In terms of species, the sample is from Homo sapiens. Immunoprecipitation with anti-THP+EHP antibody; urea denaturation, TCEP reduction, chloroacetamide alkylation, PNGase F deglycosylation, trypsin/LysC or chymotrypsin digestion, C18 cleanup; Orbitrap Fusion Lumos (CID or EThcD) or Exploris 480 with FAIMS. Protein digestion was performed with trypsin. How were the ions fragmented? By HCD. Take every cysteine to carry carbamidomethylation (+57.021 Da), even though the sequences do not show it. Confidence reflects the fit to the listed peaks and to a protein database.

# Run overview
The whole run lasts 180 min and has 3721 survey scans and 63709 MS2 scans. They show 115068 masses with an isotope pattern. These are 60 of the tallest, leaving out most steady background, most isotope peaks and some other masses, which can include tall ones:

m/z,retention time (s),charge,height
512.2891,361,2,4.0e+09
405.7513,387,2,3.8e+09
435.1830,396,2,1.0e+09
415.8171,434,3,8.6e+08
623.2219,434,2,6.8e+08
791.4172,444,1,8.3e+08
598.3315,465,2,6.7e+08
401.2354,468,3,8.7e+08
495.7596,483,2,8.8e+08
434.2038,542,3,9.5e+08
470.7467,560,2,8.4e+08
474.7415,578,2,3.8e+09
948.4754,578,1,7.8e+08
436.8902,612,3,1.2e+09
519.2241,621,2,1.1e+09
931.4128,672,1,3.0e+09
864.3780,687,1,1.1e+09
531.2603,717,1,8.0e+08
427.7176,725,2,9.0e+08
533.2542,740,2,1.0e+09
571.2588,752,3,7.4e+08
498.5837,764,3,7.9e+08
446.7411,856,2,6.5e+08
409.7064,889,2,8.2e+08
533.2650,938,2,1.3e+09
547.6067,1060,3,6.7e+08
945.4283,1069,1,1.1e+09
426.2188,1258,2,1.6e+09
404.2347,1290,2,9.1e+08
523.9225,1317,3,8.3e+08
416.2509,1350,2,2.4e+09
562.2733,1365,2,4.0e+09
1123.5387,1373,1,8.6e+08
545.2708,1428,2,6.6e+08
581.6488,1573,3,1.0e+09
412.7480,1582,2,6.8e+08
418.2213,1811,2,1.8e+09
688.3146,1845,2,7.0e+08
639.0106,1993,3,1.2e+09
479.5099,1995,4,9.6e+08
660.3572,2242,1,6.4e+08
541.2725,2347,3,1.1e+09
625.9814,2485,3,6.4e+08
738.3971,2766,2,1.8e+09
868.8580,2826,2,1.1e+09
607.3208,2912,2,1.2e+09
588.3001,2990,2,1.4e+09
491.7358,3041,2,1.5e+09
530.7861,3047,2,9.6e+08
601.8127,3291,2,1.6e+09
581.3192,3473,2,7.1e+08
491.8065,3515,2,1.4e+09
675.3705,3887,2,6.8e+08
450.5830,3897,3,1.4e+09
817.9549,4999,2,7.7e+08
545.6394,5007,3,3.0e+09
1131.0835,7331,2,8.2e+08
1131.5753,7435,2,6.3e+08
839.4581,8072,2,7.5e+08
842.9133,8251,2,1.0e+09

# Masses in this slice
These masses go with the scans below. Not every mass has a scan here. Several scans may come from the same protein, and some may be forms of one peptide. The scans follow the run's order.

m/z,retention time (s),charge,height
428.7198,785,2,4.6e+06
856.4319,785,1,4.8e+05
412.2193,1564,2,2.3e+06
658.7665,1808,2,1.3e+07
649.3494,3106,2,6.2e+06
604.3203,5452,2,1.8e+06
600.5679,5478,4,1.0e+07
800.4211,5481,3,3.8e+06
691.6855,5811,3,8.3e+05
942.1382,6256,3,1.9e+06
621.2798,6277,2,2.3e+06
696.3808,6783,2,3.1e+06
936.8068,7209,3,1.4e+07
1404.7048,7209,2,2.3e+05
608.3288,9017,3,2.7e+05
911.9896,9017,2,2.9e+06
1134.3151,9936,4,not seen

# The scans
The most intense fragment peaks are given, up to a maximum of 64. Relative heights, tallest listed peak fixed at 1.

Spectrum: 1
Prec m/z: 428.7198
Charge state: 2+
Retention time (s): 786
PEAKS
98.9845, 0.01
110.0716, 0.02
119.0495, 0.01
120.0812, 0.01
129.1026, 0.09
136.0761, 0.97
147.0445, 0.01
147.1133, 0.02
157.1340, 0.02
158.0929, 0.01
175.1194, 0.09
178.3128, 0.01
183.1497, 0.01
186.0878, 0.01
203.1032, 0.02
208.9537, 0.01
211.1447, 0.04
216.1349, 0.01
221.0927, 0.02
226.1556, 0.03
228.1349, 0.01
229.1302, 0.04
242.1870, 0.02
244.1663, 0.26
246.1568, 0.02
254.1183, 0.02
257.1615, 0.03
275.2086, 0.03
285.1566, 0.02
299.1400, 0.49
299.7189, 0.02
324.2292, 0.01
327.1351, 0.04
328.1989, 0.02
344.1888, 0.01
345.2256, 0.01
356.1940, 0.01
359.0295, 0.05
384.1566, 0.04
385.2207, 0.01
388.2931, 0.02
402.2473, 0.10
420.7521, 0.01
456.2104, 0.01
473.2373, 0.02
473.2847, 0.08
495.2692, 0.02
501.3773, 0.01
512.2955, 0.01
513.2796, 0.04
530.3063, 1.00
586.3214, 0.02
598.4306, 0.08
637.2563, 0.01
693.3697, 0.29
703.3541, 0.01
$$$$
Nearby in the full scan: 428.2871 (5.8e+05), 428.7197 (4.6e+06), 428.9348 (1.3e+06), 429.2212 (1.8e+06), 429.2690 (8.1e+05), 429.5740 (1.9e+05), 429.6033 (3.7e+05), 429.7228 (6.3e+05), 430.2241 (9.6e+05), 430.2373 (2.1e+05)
Ion assignments: y6 = 530.3063 | imm(Y) = 136.0761 | a2 = 299.1400 | y7 = 693.3697 | y4 = 402.2473 | y1 = 175.1194 | y5 = 473.2847 | y2-NH3 = 229.1302 | b2 = 327.1351 | y6-NH3 = 513.2796 | b3 = 384.1566 | y3-NH3 = 328.1989 | y2 = 246.1568 | int GAGV = 285.1566 | int YG = 221.0927 | y1-NH3 = 158.0929 | y4-NH3 = 385.2207 | int GAG = 186.0878 | y3 = 345.2256 | int AGV = 228.1349
Leading candidate: YYGAGVAR (near certain)

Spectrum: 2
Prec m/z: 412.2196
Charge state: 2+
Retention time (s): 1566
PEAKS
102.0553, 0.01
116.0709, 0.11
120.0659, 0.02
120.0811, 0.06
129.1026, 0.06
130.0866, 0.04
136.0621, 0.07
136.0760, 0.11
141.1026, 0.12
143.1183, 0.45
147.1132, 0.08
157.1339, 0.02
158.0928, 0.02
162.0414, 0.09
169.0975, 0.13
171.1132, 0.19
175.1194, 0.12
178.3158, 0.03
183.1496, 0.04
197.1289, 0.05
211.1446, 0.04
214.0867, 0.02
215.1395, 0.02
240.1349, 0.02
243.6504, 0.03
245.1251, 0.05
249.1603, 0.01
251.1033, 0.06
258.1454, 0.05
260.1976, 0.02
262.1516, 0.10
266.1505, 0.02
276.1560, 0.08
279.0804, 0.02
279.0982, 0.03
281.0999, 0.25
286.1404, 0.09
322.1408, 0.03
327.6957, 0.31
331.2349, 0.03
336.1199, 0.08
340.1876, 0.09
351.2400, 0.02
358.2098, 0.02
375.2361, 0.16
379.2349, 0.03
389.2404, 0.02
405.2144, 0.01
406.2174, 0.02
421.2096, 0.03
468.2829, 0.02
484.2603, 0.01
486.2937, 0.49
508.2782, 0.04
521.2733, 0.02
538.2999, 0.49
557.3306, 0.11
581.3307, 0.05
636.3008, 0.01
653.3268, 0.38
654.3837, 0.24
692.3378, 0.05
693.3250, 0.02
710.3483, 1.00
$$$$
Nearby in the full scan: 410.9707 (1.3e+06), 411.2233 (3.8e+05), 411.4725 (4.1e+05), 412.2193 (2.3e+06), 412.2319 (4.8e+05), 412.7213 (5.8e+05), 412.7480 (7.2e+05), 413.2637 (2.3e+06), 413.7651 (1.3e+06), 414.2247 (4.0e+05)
Ion assignments: y6 = 710.3483 | y4 = 538.2999 | a2 = 143.1183 | y5 = 653.3268 | b2 = 171.1132 | y3 = 375.2361 | y1 = 175.1194 | imm(Y) = 136.0760 | y2 = 262.1516 | b3 = 286.1404 | int GDY = 336.1199 | int DY-CO = 251.1033 | y6-H2O = 692.3378 | y2-NH3 = 245.1251 | a3 = 258.1454 | int DY = 279.0982 | y3-NH3 = 358.2098 | y1-NH3 = 158.0928 | y6-NH3 = 693.3250 | y4-NH3 = 521.2733 | y5-NH3 = 636.3008
Leading candidate: LGDYLSR (near certain)

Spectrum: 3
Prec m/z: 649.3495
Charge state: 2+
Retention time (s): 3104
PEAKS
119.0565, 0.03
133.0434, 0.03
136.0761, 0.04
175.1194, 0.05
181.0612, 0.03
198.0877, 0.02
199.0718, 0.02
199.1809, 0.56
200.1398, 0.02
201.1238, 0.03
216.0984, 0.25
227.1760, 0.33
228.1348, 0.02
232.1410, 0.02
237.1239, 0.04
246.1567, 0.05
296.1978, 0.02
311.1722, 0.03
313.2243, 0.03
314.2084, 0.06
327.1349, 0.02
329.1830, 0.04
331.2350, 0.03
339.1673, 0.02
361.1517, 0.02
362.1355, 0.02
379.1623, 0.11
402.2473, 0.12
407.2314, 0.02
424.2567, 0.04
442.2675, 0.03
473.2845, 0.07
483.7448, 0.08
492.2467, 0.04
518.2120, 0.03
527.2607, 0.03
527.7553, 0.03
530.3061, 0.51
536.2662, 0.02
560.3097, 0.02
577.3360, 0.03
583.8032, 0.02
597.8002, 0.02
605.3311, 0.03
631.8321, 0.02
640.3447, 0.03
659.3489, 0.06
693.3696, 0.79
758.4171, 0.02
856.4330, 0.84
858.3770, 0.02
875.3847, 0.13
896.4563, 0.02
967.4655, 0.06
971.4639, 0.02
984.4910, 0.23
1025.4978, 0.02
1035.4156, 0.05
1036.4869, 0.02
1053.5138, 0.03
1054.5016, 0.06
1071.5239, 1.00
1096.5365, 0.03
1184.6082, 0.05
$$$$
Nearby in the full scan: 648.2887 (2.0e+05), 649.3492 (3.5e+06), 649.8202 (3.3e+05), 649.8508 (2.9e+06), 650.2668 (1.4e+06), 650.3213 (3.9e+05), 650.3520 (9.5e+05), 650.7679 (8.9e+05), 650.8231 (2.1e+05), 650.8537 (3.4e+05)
Against scan 1, this peptide measures about 441.26 Da heavier. Shared peaks include scan 1's y1, y2, y4, y5, y6 and y7.
Ion assignments: y10 = 1071.5239 | y8 = 856.4330 | y7 = 693.3696 | a2 = 199.1809 | y6 = 530.3061 | b2 = 227.1760 | int SQ = 216.0984 | y9 = 984.4910 | y4 = 402.2473 | int SQY = 379.1623 | y5 = 473.2845 | y10-NH3 = 1054.5016 | b3 = 314.2084 | y9-NH3 = 967.4655 | y11 = 1184.6082 | y2 = 246.1567 | y1 = 175.1194 | b4-H2O = 424.2567 | int LSQY = 492.2467 | int LSQ = 329.1830 | imm(Y) = 136.0761 | b5 = 605.3311 | y10-H2O = 1053.5138 | y10-NH3++ = 527.7553 | int LSQ-H2O = 311.1722 | y10-H2O++ = 527.2607 | b4 = 442.2675 | prec-H2O++ = 640.3447 | a5 = 577.3360 | int LS = 201.1238 | int SQY-H2O = 361.1517 | int AGV = 228.1348 | b8 = 896.4563 | int SQ-H2O = 198.0877 | b3-H2O = 296.1978 | y11-H2O++ = 583.8032 | int YY = 327.1349 | y10++ = 536.2662
Leading candidate: LLSQYYGAGVAR (near certain)

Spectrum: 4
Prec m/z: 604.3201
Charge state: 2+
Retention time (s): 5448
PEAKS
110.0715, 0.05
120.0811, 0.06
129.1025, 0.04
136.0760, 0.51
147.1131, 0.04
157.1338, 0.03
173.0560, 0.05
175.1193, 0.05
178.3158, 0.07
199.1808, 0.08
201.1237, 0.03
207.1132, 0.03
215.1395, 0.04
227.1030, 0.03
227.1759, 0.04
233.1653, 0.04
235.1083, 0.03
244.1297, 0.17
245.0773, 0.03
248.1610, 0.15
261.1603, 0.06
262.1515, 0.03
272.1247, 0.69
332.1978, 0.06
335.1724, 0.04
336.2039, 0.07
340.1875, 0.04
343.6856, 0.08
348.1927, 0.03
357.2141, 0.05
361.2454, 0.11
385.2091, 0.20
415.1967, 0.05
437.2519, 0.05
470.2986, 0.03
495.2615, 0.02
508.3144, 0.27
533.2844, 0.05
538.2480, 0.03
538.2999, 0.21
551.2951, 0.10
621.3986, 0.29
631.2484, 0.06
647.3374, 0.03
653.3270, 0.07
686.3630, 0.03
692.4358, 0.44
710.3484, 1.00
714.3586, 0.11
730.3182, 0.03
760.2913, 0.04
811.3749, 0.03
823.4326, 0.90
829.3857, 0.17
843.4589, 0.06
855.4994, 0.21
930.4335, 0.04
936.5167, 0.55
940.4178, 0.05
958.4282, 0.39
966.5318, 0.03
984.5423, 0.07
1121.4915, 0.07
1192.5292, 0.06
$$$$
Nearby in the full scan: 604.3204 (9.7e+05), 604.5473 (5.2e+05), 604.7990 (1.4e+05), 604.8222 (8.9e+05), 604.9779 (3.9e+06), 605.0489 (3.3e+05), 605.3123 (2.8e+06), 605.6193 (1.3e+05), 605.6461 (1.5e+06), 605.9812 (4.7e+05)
Relative to scan 2, the neutral mass is about 384.20 Da heavier. Recurring here: that scan's y1, y2, y4, y5 and y6.
Ion assignments: y6 = 710.3484 | y7 = 823.4326 | b3 = 272.1247 | y8 = 936.5167 | imm(Y) = 136.0760 | y4 = 538.2999 | b4 = 385.2091 | a3 = 244.1297 | int IL-CO = 199.1808 | y5 = 653.3270 | b2 = 173.0560 | a4 = 357.2141 | y1 = 175.1193 | int IL = 227.1759 | y2 = 262.1515 | int LS = 201.1237
Leading candidate: DGVILGDYLSR (near certain)

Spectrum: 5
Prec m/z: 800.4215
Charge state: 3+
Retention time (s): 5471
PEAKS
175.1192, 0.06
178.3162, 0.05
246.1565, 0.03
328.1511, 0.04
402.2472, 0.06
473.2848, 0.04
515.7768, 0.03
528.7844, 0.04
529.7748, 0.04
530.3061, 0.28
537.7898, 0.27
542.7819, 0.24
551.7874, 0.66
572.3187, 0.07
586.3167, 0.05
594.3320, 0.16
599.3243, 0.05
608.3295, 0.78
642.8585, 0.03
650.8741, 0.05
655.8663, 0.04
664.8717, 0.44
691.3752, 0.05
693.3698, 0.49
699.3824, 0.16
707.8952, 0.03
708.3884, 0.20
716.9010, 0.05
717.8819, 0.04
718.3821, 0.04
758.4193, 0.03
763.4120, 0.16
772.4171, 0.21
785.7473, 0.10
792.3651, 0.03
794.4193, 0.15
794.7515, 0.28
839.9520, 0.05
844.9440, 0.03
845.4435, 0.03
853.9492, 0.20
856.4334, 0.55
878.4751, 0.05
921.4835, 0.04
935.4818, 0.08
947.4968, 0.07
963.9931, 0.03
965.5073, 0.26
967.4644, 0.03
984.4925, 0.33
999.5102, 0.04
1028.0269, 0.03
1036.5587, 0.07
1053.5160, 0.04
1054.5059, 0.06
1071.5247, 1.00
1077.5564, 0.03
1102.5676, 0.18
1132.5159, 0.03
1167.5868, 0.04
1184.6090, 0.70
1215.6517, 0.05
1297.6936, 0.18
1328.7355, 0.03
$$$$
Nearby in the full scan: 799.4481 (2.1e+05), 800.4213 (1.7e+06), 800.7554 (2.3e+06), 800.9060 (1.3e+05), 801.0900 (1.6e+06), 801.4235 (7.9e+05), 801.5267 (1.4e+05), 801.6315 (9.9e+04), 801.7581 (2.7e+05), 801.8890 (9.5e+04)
Against scan 3, this peptide measures about 1101.56 Da heavier. Shared peaks include scan 3's y4, y5, y6, y7, y8, y9, y10 and y11. Shifted by that mass: that scan's b2 to 1328.7355 (b12 here).
Ion assignments: y10 = 1071.5247 | b11++ = 608.3295 | y11 = 1184.6090 | b10++ = 551.7874 | y8 = 856.4334 | y7 = 693.3698 | b12++ = 664.8717 | y9 = 984.4925 | prec-NH3+++ = 794.7515 | y6 = 530.3061 | b9 = 965.5073 | b10-H2O++ = 542.7819 | b14++ = 772.4171 | b15++ = 853.9492 | b13++ = 708.3884 | y12 = 1297.6936 | b10 = 1102.5676 | b14-H2O++ = 763.4120 | b13-H2O++ = 699.3824 | prec-H2O+++ = 794.4193 | b16++ = 935.4818 | b9-H2O = 947.4968 | y19++ = 1036.5587 | y4 = 402.2472 | y10-NH3 = 1054.5059 | y1 = 175.1192 | y19+++ = 691.3752 | b11-H2O++ = 599.3243 | b8 = 878.4751 | b11 = 1215.6517 | y11-NH3 = 1167.5868 | y13++ iso1 = 718.3821 | b18++ = 999.5102 | y5 = 473.2848 | b3 = 328.1511 | y13++ = 717.8819 | y10-H2O = 1053.5160 | b12-H2O++ = 655.8663 | y9-NH3 = 967.4644 | b15-NH3++ = 845.4435 | y2 = 246.1565 | b19++ = 1028.0269 | b20++ = 1077.5564 | b17++ = 963.9931 | b15-H2O++ = 844.9440 | b12 = 1328.7355
Leading candidate: TPEPRPSLSHLLSQYYGAGVAR (near certain)

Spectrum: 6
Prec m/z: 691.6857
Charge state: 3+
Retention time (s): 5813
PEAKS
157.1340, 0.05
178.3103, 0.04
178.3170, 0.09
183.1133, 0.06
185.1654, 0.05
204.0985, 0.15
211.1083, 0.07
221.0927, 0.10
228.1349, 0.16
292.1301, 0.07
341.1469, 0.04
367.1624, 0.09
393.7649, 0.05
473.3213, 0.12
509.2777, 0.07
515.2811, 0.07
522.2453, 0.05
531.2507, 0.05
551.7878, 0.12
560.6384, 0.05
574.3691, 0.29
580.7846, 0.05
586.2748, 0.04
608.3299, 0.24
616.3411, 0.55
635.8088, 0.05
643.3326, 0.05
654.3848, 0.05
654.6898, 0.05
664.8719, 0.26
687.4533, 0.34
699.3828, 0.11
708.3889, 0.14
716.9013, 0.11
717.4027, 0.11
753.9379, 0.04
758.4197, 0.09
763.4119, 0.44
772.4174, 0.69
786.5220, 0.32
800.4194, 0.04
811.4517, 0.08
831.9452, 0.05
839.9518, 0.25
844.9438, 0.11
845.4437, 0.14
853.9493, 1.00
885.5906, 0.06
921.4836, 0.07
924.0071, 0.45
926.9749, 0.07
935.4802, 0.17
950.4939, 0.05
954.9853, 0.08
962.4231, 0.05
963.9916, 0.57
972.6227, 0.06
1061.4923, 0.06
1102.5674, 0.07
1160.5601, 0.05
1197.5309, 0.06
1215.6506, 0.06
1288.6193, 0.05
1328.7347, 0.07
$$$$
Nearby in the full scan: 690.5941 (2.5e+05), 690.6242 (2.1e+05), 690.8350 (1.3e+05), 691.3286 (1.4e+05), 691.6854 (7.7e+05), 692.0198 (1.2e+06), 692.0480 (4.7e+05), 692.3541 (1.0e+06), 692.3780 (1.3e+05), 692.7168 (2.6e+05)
Against scan 5, this peptide measures about 326.21 Da lighter. Shared peaks include that scan's b11++, b12, b12++, b13++, b14++, b15++, b16++ and b17++. Shifted by that mass: scan 5's y6 to 204.0985 (y3 here), y7 to 367.1624 (y4 here).
Ion assignments: b15++ = 853.9493 | b14++ = 772.4174 | b17++ = 963.9916 | b14-H2O++ = 763.4119 | b12++ = 664.8719 | b11++ = 608.3299 | b16++ = 935.4802 | y3 = 204.0985 | b13++ = 708.3889 | b15-NH3++ = 845.4437 | b10++ = 551.7878 | b13-H2O++ = 699.3828 | b15-H2O++ = 844.9438 | int YG = 221.0927 | y4 = 367.1624 | b17-H2O++ = 954.9853 | int QY = 292.1301 | b16-NH3++ = 926.9749 | b12 = 1328.7347 | b10 = 1102.5674 | b11 = 1215.6506
Leading candidate: TPEPRPSLSHLLSQYYGAG (very likely)

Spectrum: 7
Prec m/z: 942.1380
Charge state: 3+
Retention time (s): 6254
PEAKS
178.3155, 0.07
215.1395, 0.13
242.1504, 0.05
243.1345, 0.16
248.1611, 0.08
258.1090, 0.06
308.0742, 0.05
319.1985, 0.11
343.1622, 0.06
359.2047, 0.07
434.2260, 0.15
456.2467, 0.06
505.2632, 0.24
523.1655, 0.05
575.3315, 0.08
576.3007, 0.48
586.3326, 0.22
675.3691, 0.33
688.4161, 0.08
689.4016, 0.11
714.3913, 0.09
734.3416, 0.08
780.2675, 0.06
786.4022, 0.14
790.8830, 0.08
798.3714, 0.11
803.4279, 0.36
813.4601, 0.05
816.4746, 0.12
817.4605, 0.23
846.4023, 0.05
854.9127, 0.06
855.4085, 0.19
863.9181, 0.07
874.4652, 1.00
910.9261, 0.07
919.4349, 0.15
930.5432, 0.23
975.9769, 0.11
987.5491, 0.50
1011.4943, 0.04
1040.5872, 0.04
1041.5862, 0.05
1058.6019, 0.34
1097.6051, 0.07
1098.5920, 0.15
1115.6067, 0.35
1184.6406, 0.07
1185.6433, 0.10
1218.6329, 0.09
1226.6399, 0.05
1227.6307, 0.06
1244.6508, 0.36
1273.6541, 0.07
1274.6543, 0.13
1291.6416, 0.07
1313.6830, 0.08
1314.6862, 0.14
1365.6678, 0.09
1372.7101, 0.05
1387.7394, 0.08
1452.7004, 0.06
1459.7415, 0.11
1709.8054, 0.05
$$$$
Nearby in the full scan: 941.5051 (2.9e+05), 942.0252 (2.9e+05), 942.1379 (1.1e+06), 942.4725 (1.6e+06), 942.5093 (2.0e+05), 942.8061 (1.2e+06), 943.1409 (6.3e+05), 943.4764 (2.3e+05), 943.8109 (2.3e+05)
Ion assignments: y9 = 874.4652 | y10 = 987.5491 | y6 = 576.3007 | y8 = 803.4279 | y12 = 1244.6508 | y11 = 1115.6067 | b9 = 1058.6019 | y7 = 675.3691 | y5 = 505.2632 | b8 = 930.5432 | b7 = 817.4605 | b14++ = 855.4085 | b2 = 243.1345 | y4 = 434.2260 | y11-NH3 = 1098.5920 | b15++ = 919.4349 | y8-NH3 = 786.4022 | a2 = 215.1395 | y14 = 1459.7415 | y3 = 319.1985 | b16++ = 975.9769 | b6 = 689.4016 | b11 = 1365.6678 | b10 = 1218.6329 | int PVHLQL = 688.4161 | int PVHLQ = 575.3315 | y2 = 248.1611 | b13++ = 790.8830 | y23++ = 1291.6416 | y11-H2O = 1097.6051 | b15-NH3++ = 910.9261 | b12 = 1452.7004 | int QE = 258.1090 | y12-NH3 = 1227.6307 | y13 = 1372.7101 | b14 = 1709.8054 | y12-H2O = 1226.6399 | int QCM[Oxidation]S = 523.1655 | b9-H2O iso1 = 1041.5862 | int CM[Oxidation] = 308.0742 | b14-H2O++ = 846.4023 | int LQ = 242.1504 | b17++ = 1011.4943 | b9-H2O = 1040.5872
Leading candidate: LEPVHLQLQCM[Oxidation]SQEQLAQVAAN[Deamidated]ATK (near certain)

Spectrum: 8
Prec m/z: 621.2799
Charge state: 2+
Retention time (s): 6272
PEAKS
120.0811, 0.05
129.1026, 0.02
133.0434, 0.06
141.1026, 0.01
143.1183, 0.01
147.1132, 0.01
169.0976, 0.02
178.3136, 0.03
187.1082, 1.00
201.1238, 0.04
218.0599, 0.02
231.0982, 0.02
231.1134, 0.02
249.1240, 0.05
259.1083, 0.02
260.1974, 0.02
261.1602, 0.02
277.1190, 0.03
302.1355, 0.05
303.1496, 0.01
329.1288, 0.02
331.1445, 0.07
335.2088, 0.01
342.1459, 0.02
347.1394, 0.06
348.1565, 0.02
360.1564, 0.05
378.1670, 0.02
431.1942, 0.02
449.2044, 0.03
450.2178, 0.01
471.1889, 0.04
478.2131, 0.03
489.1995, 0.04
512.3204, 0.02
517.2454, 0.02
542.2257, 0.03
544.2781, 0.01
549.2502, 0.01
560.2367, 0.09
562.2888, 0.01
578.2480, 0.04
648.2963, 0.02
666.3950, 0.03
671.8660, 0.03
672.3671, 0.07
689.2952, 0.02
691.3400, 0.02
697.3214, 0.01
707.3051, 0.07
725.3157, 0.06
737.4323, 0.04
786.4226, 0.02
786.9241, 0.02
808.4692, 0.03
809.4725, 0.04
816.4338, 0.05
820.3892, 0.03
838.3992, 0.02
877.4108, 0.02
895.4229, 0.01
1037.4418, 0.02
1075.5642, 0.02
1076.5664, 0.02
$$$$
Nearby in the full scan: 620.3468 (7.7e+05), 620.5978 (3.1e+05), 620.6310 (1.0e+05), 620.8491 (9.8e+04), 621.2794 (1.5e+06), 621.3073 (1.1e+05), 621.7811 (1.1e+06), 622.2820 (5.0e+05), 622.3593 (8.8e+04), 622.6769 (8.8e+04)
Ion assignments: y2 = 187.1082 | b5-H2O = 560.2367 | b6-H2O = 707.3051 | int LGC = 331.1445 | imm(C(cam)) = 133.0434 | y3 = 347.1394 | b6 = 725.3157 | imm(F) = 120.0811 | a2 = 249.1240 | b3-H2O = 360.1564 | int TEA = 302.1355 | b5 = 578.2480 | b4-H2O = 489.1995 | int FTEA = 449.2044 | b2 = 277.1190 | int FLGC = 478.2131 | b7-H2O = 820.3892 | b7 = 838.3992 | y2-H2O = 169.0976 | y5 = 517.2454 | int EAF = 348.1565 | int TE = 231.0982 | b3 = 378.1670 | int GC = 218.0599 | b9-H2O = 1037.4418 | b8-H2O = 877.4108 | y3-H2O = 329.1288 | int FL = 261.1602 | b2-H2O = 259.1083 | b8 = 895.4229 | a6 = 697.3214
Leading candidate: EFTEAFLGCPA (near certain)

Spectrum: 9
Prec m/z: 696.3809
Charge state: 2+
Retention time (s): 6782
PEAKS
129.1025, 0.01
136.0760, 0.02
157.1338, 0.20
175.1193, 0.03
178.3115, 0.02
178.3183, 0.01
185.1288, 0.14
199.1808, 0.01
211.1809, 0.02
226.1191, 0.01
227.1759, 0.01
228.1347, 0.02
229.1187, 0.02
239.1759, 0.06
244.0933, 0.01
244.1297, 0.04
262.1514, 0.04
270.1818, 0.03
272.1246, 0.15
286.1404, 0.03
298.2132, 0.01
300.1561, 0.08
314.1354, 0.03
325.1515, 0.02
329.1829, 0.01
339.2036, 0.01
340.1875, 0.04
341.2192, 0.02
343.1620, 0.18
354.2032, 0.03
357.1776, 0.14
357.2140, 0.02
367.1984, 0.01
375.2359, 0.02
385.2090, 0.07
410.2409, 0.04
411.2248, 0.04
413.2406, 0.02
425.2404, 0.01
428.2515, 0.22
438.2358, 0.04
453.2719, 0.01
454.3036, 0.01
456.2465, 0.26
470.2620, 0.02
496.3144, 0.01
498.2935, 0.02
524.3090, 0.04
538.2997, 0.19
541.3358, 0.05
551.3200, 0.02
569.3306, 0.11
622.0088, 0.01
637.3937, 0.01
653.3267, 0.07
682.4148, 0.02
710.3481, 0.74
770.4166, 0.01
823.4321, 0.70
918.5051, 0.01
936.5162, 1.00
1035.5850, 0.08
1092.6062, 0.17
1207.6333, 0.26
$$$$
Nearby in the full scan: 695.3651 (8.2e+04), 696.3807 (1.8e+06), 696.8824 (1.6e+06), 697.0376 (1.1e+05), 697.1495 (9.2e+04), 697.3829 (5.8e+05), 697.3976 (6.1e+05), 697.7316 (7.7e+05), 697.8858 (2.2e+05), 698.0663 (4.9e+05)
Relative to scan 4, the neutral mass is about 184.12 Da heavier. Recurring here: that scan's y1, y2, y4, y5, y6, y7 and y8. Moved by the same mass: that scan's b2 to 357.1776 (b4 here), b3 to 456.2465 (b5 here), b4 to 569.3306 (b6 here).
Ion assignments: y8 = 936.5162 | y6 = 710.3481 | y7 = 823.4321 | y11 = 1207.6333 | b5 = 456.2465 | a5 = 428.2515 | a2 = 157.1338 | y4 = 538.2997 | y10 = 1092.6062 | int DGV = 272.1246 | b2 = 185.1288 | b4 = 357.1776 | b6 = 569.3306 | y9 = 1035.5850 | b3 = 300.1561 | int LDGV = 385.2090 | y5 = 653.3267 | a6 = 541.3358 | b5-H2O = 438.2358 | y2 = 262.1514 | y1 = 175.1193 | int GVI = 270.1818 | int LDG = 286.1404 | b6-H2O = 551.3200 | imm(Y) = 136.0760 | y3 = 375.2359 | int LD = 229.1187 | b7 = 682.4148 | int IL-CO = 199.1808 | int IL = 227.1759 | y8-H2O = 918.5051 | a4 = 329.1829
Leading candidate: ALDGVILGDYLSR (near certain)

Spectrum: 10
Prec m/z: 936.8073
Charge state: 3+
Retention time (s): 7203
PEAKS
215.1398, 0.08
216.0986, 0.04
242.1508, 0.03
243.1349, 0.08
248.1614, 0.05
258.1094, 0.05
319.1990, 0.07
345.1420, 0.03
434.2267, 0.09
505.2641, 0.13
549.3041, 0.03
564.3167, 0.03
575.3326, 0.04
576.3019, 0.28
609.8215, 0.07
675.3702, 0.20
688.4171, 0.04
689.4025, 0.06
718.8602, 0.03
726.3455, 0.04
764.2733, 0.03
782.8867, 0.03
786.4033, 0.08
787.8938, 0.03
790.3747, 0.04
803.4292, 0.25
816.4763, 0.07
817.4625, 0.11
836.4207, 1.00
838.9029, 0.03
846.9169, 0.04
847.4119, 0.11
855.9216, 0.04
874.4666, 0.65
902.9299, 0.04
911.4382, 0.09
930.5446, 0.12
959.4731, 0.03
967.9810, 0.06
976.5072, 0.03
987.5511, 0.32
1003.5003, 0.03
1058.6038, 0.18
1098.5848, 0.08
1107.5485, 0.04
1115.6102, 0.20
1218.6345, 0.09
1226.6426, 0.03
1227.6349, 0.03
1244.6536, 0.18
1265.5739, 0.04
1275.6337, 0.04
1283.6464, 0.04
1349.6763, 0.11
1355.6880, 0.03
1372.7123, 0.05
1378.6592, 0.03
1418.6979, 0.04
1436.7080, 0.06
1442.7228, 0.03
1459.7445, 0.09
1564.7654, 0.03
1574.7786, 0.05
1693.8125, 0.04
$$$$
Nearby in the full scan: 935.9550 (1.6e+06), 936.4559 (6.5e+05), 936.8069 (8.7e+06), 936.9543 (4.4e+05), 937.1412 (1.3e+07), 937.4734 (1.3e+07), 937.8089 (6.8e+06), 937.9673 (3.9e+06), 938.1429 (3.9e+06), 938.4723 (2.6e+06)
Compared with scan 7, the neutral mass is about 15.99 Da lighter. Shared peaks include scan 7's y7, y8, y9, y10, y11, y12, y13 and y14. Shifted by that mass, divided by the ion's charge: scan 7's b11 to 1349.6763, b12 to 1436.7080, b13++ to 782.8867, b14 to 1693.8125, b14++ to 847.4119.
Ion assignments: y9 = 874.4666 | y10 = 987.5511 | y6 = 576.3019 | y8 = 803.4292 | y7 = 675.3702 | y11 = 1115.6102 | y12 = 1244.6536 | b9 = 1058.6038 | y5 = 505.2641 | b8 = 930.5446 | b7 = 817.4625 | b14++ = 847.4119 | b11 = 1349.6763 | y14 = 1459.7445 | y4 = 434.2267 | b15++ = 911.4382 | b10 = 1218.6345 | b2 = 243.1349 | y8-NH3 = 786.4033 | a2 = 215.1398 | y11-NH3 = 1098.5848 | y3 = 319.1990 | b10++ = 609.8215 | b16++ = 967.9810 | b12 = 1436.7080 | b6 = 689.4025 | y13 = 1372.7123 | int QE = 258.1094 | y2 = 248.1614 | b14 = 1693.8125 | int PVHLQL = 688.4171 | int PVHLQ = 575.3326 | int SQ = 216.0986 | b12-H2O = 1418.6979 | y23++ = 1283.6464 | b15-NH3++ = 902.9299 | int SQE = 345.1420 | b13++ = 782.8867 | b16-NH3++ = 959.4731 | y13-NH3 = 1355.6880 | b13 = 1564.7654 | b14-NH3++ = 838.9029 | y14-NH3 = 1442.7228 | int LQ = 242.1508 | y12-NH3 = 1227.6349 | b17++ = 1003.5003 | b12++ = 718.8602 | y12-H2O = 1226.6426 | y11-H2O++ = 549.3041
Leading candidate: LEPVHLQLQCMSQEQLAQVAAN[Deamidated]ATK (near certain)

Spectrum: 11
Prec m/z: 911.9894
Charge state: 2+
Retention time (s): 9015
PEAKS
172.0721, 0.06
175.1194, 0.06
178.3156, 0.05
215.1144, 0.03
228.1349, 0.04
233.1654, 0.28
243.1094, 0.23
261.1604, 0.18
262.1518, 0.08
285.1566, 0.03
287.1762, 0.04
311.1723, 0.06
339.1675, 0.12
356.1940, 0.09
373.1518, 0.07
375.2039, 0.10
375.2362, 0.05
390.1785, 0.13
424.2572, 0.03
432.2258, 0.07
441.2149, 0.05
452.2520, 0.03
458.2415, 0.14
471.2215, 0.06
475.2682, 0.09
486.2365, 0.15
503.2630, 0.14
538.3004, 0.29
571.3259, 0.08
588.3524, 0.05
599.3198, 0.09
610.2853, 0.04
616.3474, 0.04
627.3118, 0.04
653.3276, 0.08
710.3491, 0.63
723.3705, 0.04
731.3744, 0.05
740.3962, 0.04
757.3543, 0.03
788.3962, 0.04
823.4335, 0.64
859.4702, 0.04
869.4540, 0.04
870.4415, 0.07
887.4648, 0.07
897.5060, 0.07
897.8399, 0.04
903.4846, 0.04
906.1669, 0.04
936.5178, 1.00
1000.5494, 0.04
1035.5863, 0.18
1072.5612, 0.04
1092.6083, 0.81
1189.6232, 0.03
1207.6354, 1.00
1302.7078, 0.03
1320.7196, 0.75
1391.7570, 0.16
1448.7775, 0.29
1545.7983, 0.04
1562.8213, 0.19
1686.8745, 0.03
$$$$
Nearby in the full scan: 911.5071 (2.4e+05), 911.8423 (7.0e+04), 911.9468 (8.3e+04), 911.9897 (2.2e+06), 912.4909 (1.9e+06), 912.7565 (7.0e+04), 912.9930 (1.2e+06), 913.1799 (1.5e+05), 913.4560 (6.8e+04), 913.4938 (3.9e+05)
Relative to scan 9, this peptide measures about 431.22 Da heavier. The peaks in common include that scan's y4, y5, y6, y7, y8, y9, y10 and y11. Moved by the same mass: scan 9's b2 to 616.3474 (b6 here), b3 to 731.3744 (b7 here), b4 to 788.3962 (b8 here), b5 to 887.4648 (b9 here), b6 to 1000.5494 (b10 here).
Ion assignments: y11 = 1207.6354 | y8 = 936.5178 | y10 = 1092.6083 | y12 = 1320.7196 | y7 = 823.4335 | y6 = 710.3491 | y4 = 538.3004 | y14 = 1448.7775 | a2 = 233.1654 | int NGA = 243.1094 | y15 = 1562.8213 | y9 = 1035.5863 | b2 = 261.1604 | y13 = 1391.7570 | b5-NH3 = 486.2365 | b5 = 503.2630 | b3 = 375.2039 | a5 = 475.2682 | int LNGA = 356.1940 | b6-NH3 = 599.3198 | y2 = 262.1518 | y5 = 653.3276 | b9 = 887.4648 | b9-NH3 = 870.4415 | b4 = 432.2258 | y1 = 175.1194 | int NG = 172.0721 | b7 = 731.3744 | y3 = 375.2362 | a6 = 588.3524 | b9-H2O = 869.4540 | b6 = 616.3474 | prec-NH3++ = 903.4846 | int LN = 228.1349 | b10 = 1000.5494 | b8 = 788.3962 | y15-NH3 = 1545.7983 | a9 = 859.4702 | y11-H2O = 1189.6232 | y12-H2O = 1302.7078 | int LNG = 285.1566
Leading candidate: FLNGALDGVILGDYLSR (near certain)

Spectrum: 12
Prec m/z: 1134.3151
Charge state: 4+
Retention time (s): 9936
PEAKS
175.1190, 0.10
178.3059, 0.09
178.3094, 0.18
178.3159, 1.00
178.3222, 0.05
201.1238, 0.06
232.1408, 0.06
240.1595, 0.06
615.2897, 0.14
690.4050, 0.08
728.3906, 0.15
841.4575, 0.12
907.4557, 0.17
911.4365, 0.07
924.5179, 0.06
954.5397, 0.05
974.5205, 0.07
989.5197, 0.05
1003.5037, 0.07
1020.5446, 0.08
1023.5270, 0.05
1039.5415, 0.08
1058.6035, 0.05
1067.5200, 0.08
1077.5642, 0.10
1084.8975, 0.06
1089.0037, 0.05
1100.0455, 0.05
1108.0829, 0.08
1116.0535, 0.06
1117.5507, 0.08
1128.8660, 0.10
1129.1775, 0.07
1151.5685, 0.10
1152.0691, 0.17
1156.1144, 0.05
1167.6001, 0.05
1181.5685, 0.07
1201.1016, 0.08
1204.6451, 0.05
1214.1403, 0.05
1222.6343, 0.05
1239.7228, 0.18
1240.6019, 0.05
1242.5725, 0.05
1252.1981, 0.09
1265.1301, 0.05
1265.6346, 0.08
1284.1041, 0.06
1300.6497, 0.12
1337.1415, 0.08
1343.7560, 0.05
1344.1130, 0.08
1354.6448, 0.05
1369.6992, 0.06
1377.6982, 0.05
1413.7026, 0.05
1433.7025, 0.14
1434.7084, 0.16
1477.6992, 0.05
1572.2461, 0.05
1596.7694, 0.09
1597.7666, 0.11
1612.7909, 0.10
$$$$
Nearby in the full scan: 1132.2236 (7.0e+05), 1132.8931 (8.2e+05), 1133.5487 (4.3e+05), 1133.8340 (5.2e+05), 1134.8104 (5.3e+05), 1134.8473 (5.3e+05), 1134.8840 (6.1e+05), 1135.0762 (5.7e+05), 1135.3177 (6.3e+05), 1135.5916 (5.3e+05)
Against scan 10, this peptide measures about 1725.83 Da heavier. The peaks in common include scan 10's b9, b15++ and b17++.
Ion assignments: y21++ iso1 = 1152.0691 | y8 = 907.4557 | y24++ = 1300.6497 | y1 = 175.1190 | y21++ = 1151.5685 | y22++ = 1201.1016 | y23++ iso1 = 1265.6346 | y6 = 690.4050 | b18++ = 1067.5200 | y9 = 1020.5446 | b15++ = 911.4365 | b17++ = 1003.5037 | y20++ = 1116.0535 | y10 = 1167.6001 | b9 = 1058.6035 | y23++ = 1265.1301
Leading candidate: LEPVHLQLQCMSQEQLAQVAAN[Deamidated]ATKEFTEAFLGCPAIHPR (likely)

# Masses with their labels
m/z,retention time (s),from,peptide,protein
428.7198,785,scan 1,YYGAGVAR,PGLYRP2
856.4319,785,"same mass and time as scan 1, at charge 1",YYGAGVAR,PGLYRP2
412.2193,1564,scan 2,LGDYLSR,PGLYRP2
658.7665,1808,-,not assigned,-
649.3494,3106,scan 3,LLSQYYGAGVAR,PGLYRP2
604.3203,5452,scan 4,DGVILGDYLSR,PGLYRP2
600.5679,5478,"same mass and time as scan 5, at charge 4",TPEPRPSLSHLLSQYYGAGVAR,PGLYRP2
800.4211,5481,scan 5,TPEPRPSLSHLLSQYYGAGVAR,PGLYRP2
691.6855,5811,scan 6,TPEPRPSLSHLLSQYYGAG,PGLYRP2
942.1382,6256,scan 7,LEPVHLQLQCM[Oxidation]SQEQLAQVAAN[Deamidated]ATK,PGLYRP2
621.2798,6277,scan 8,EFTEAFLGCPA,PGLYRP2
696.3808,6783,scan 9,ALDGVILGDYLSR,PGLYRP2
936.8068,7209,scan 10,LEPVHLQLQCMSQEQLAQVAAN[Deamidated]ATK,PGLYRP2
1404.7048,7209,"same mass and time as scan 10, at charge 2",LEPVHLQLQCMSQEQLAQVAAN[Deamidated]ATK,PGLYRP2
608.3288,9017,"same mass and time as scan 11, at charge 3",FLNGALDGVILGDYLSR,PGLYRP2
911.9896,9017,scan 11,FLNGALDGVILGDYLSR,PGLYRP2
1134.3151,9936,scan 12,LEPVHLQLQCMSQEQLAQVAAN[Deamidated]ATKEFTEAFLGCPAIHPR (uncertain),"PGLYRP2, if the peptide is right"

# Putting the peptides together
- Scans 1, 2, 3, 4, 5, 6, 7, 8, 9, 10 and 11: 10 peptides of N-acetylmuramoyl-L-alanine amidase (PGLYRP2, Q96PD5). These scans cover residues 272-310 and 346-381 of its 576 residues. Scan 12 may belong here too.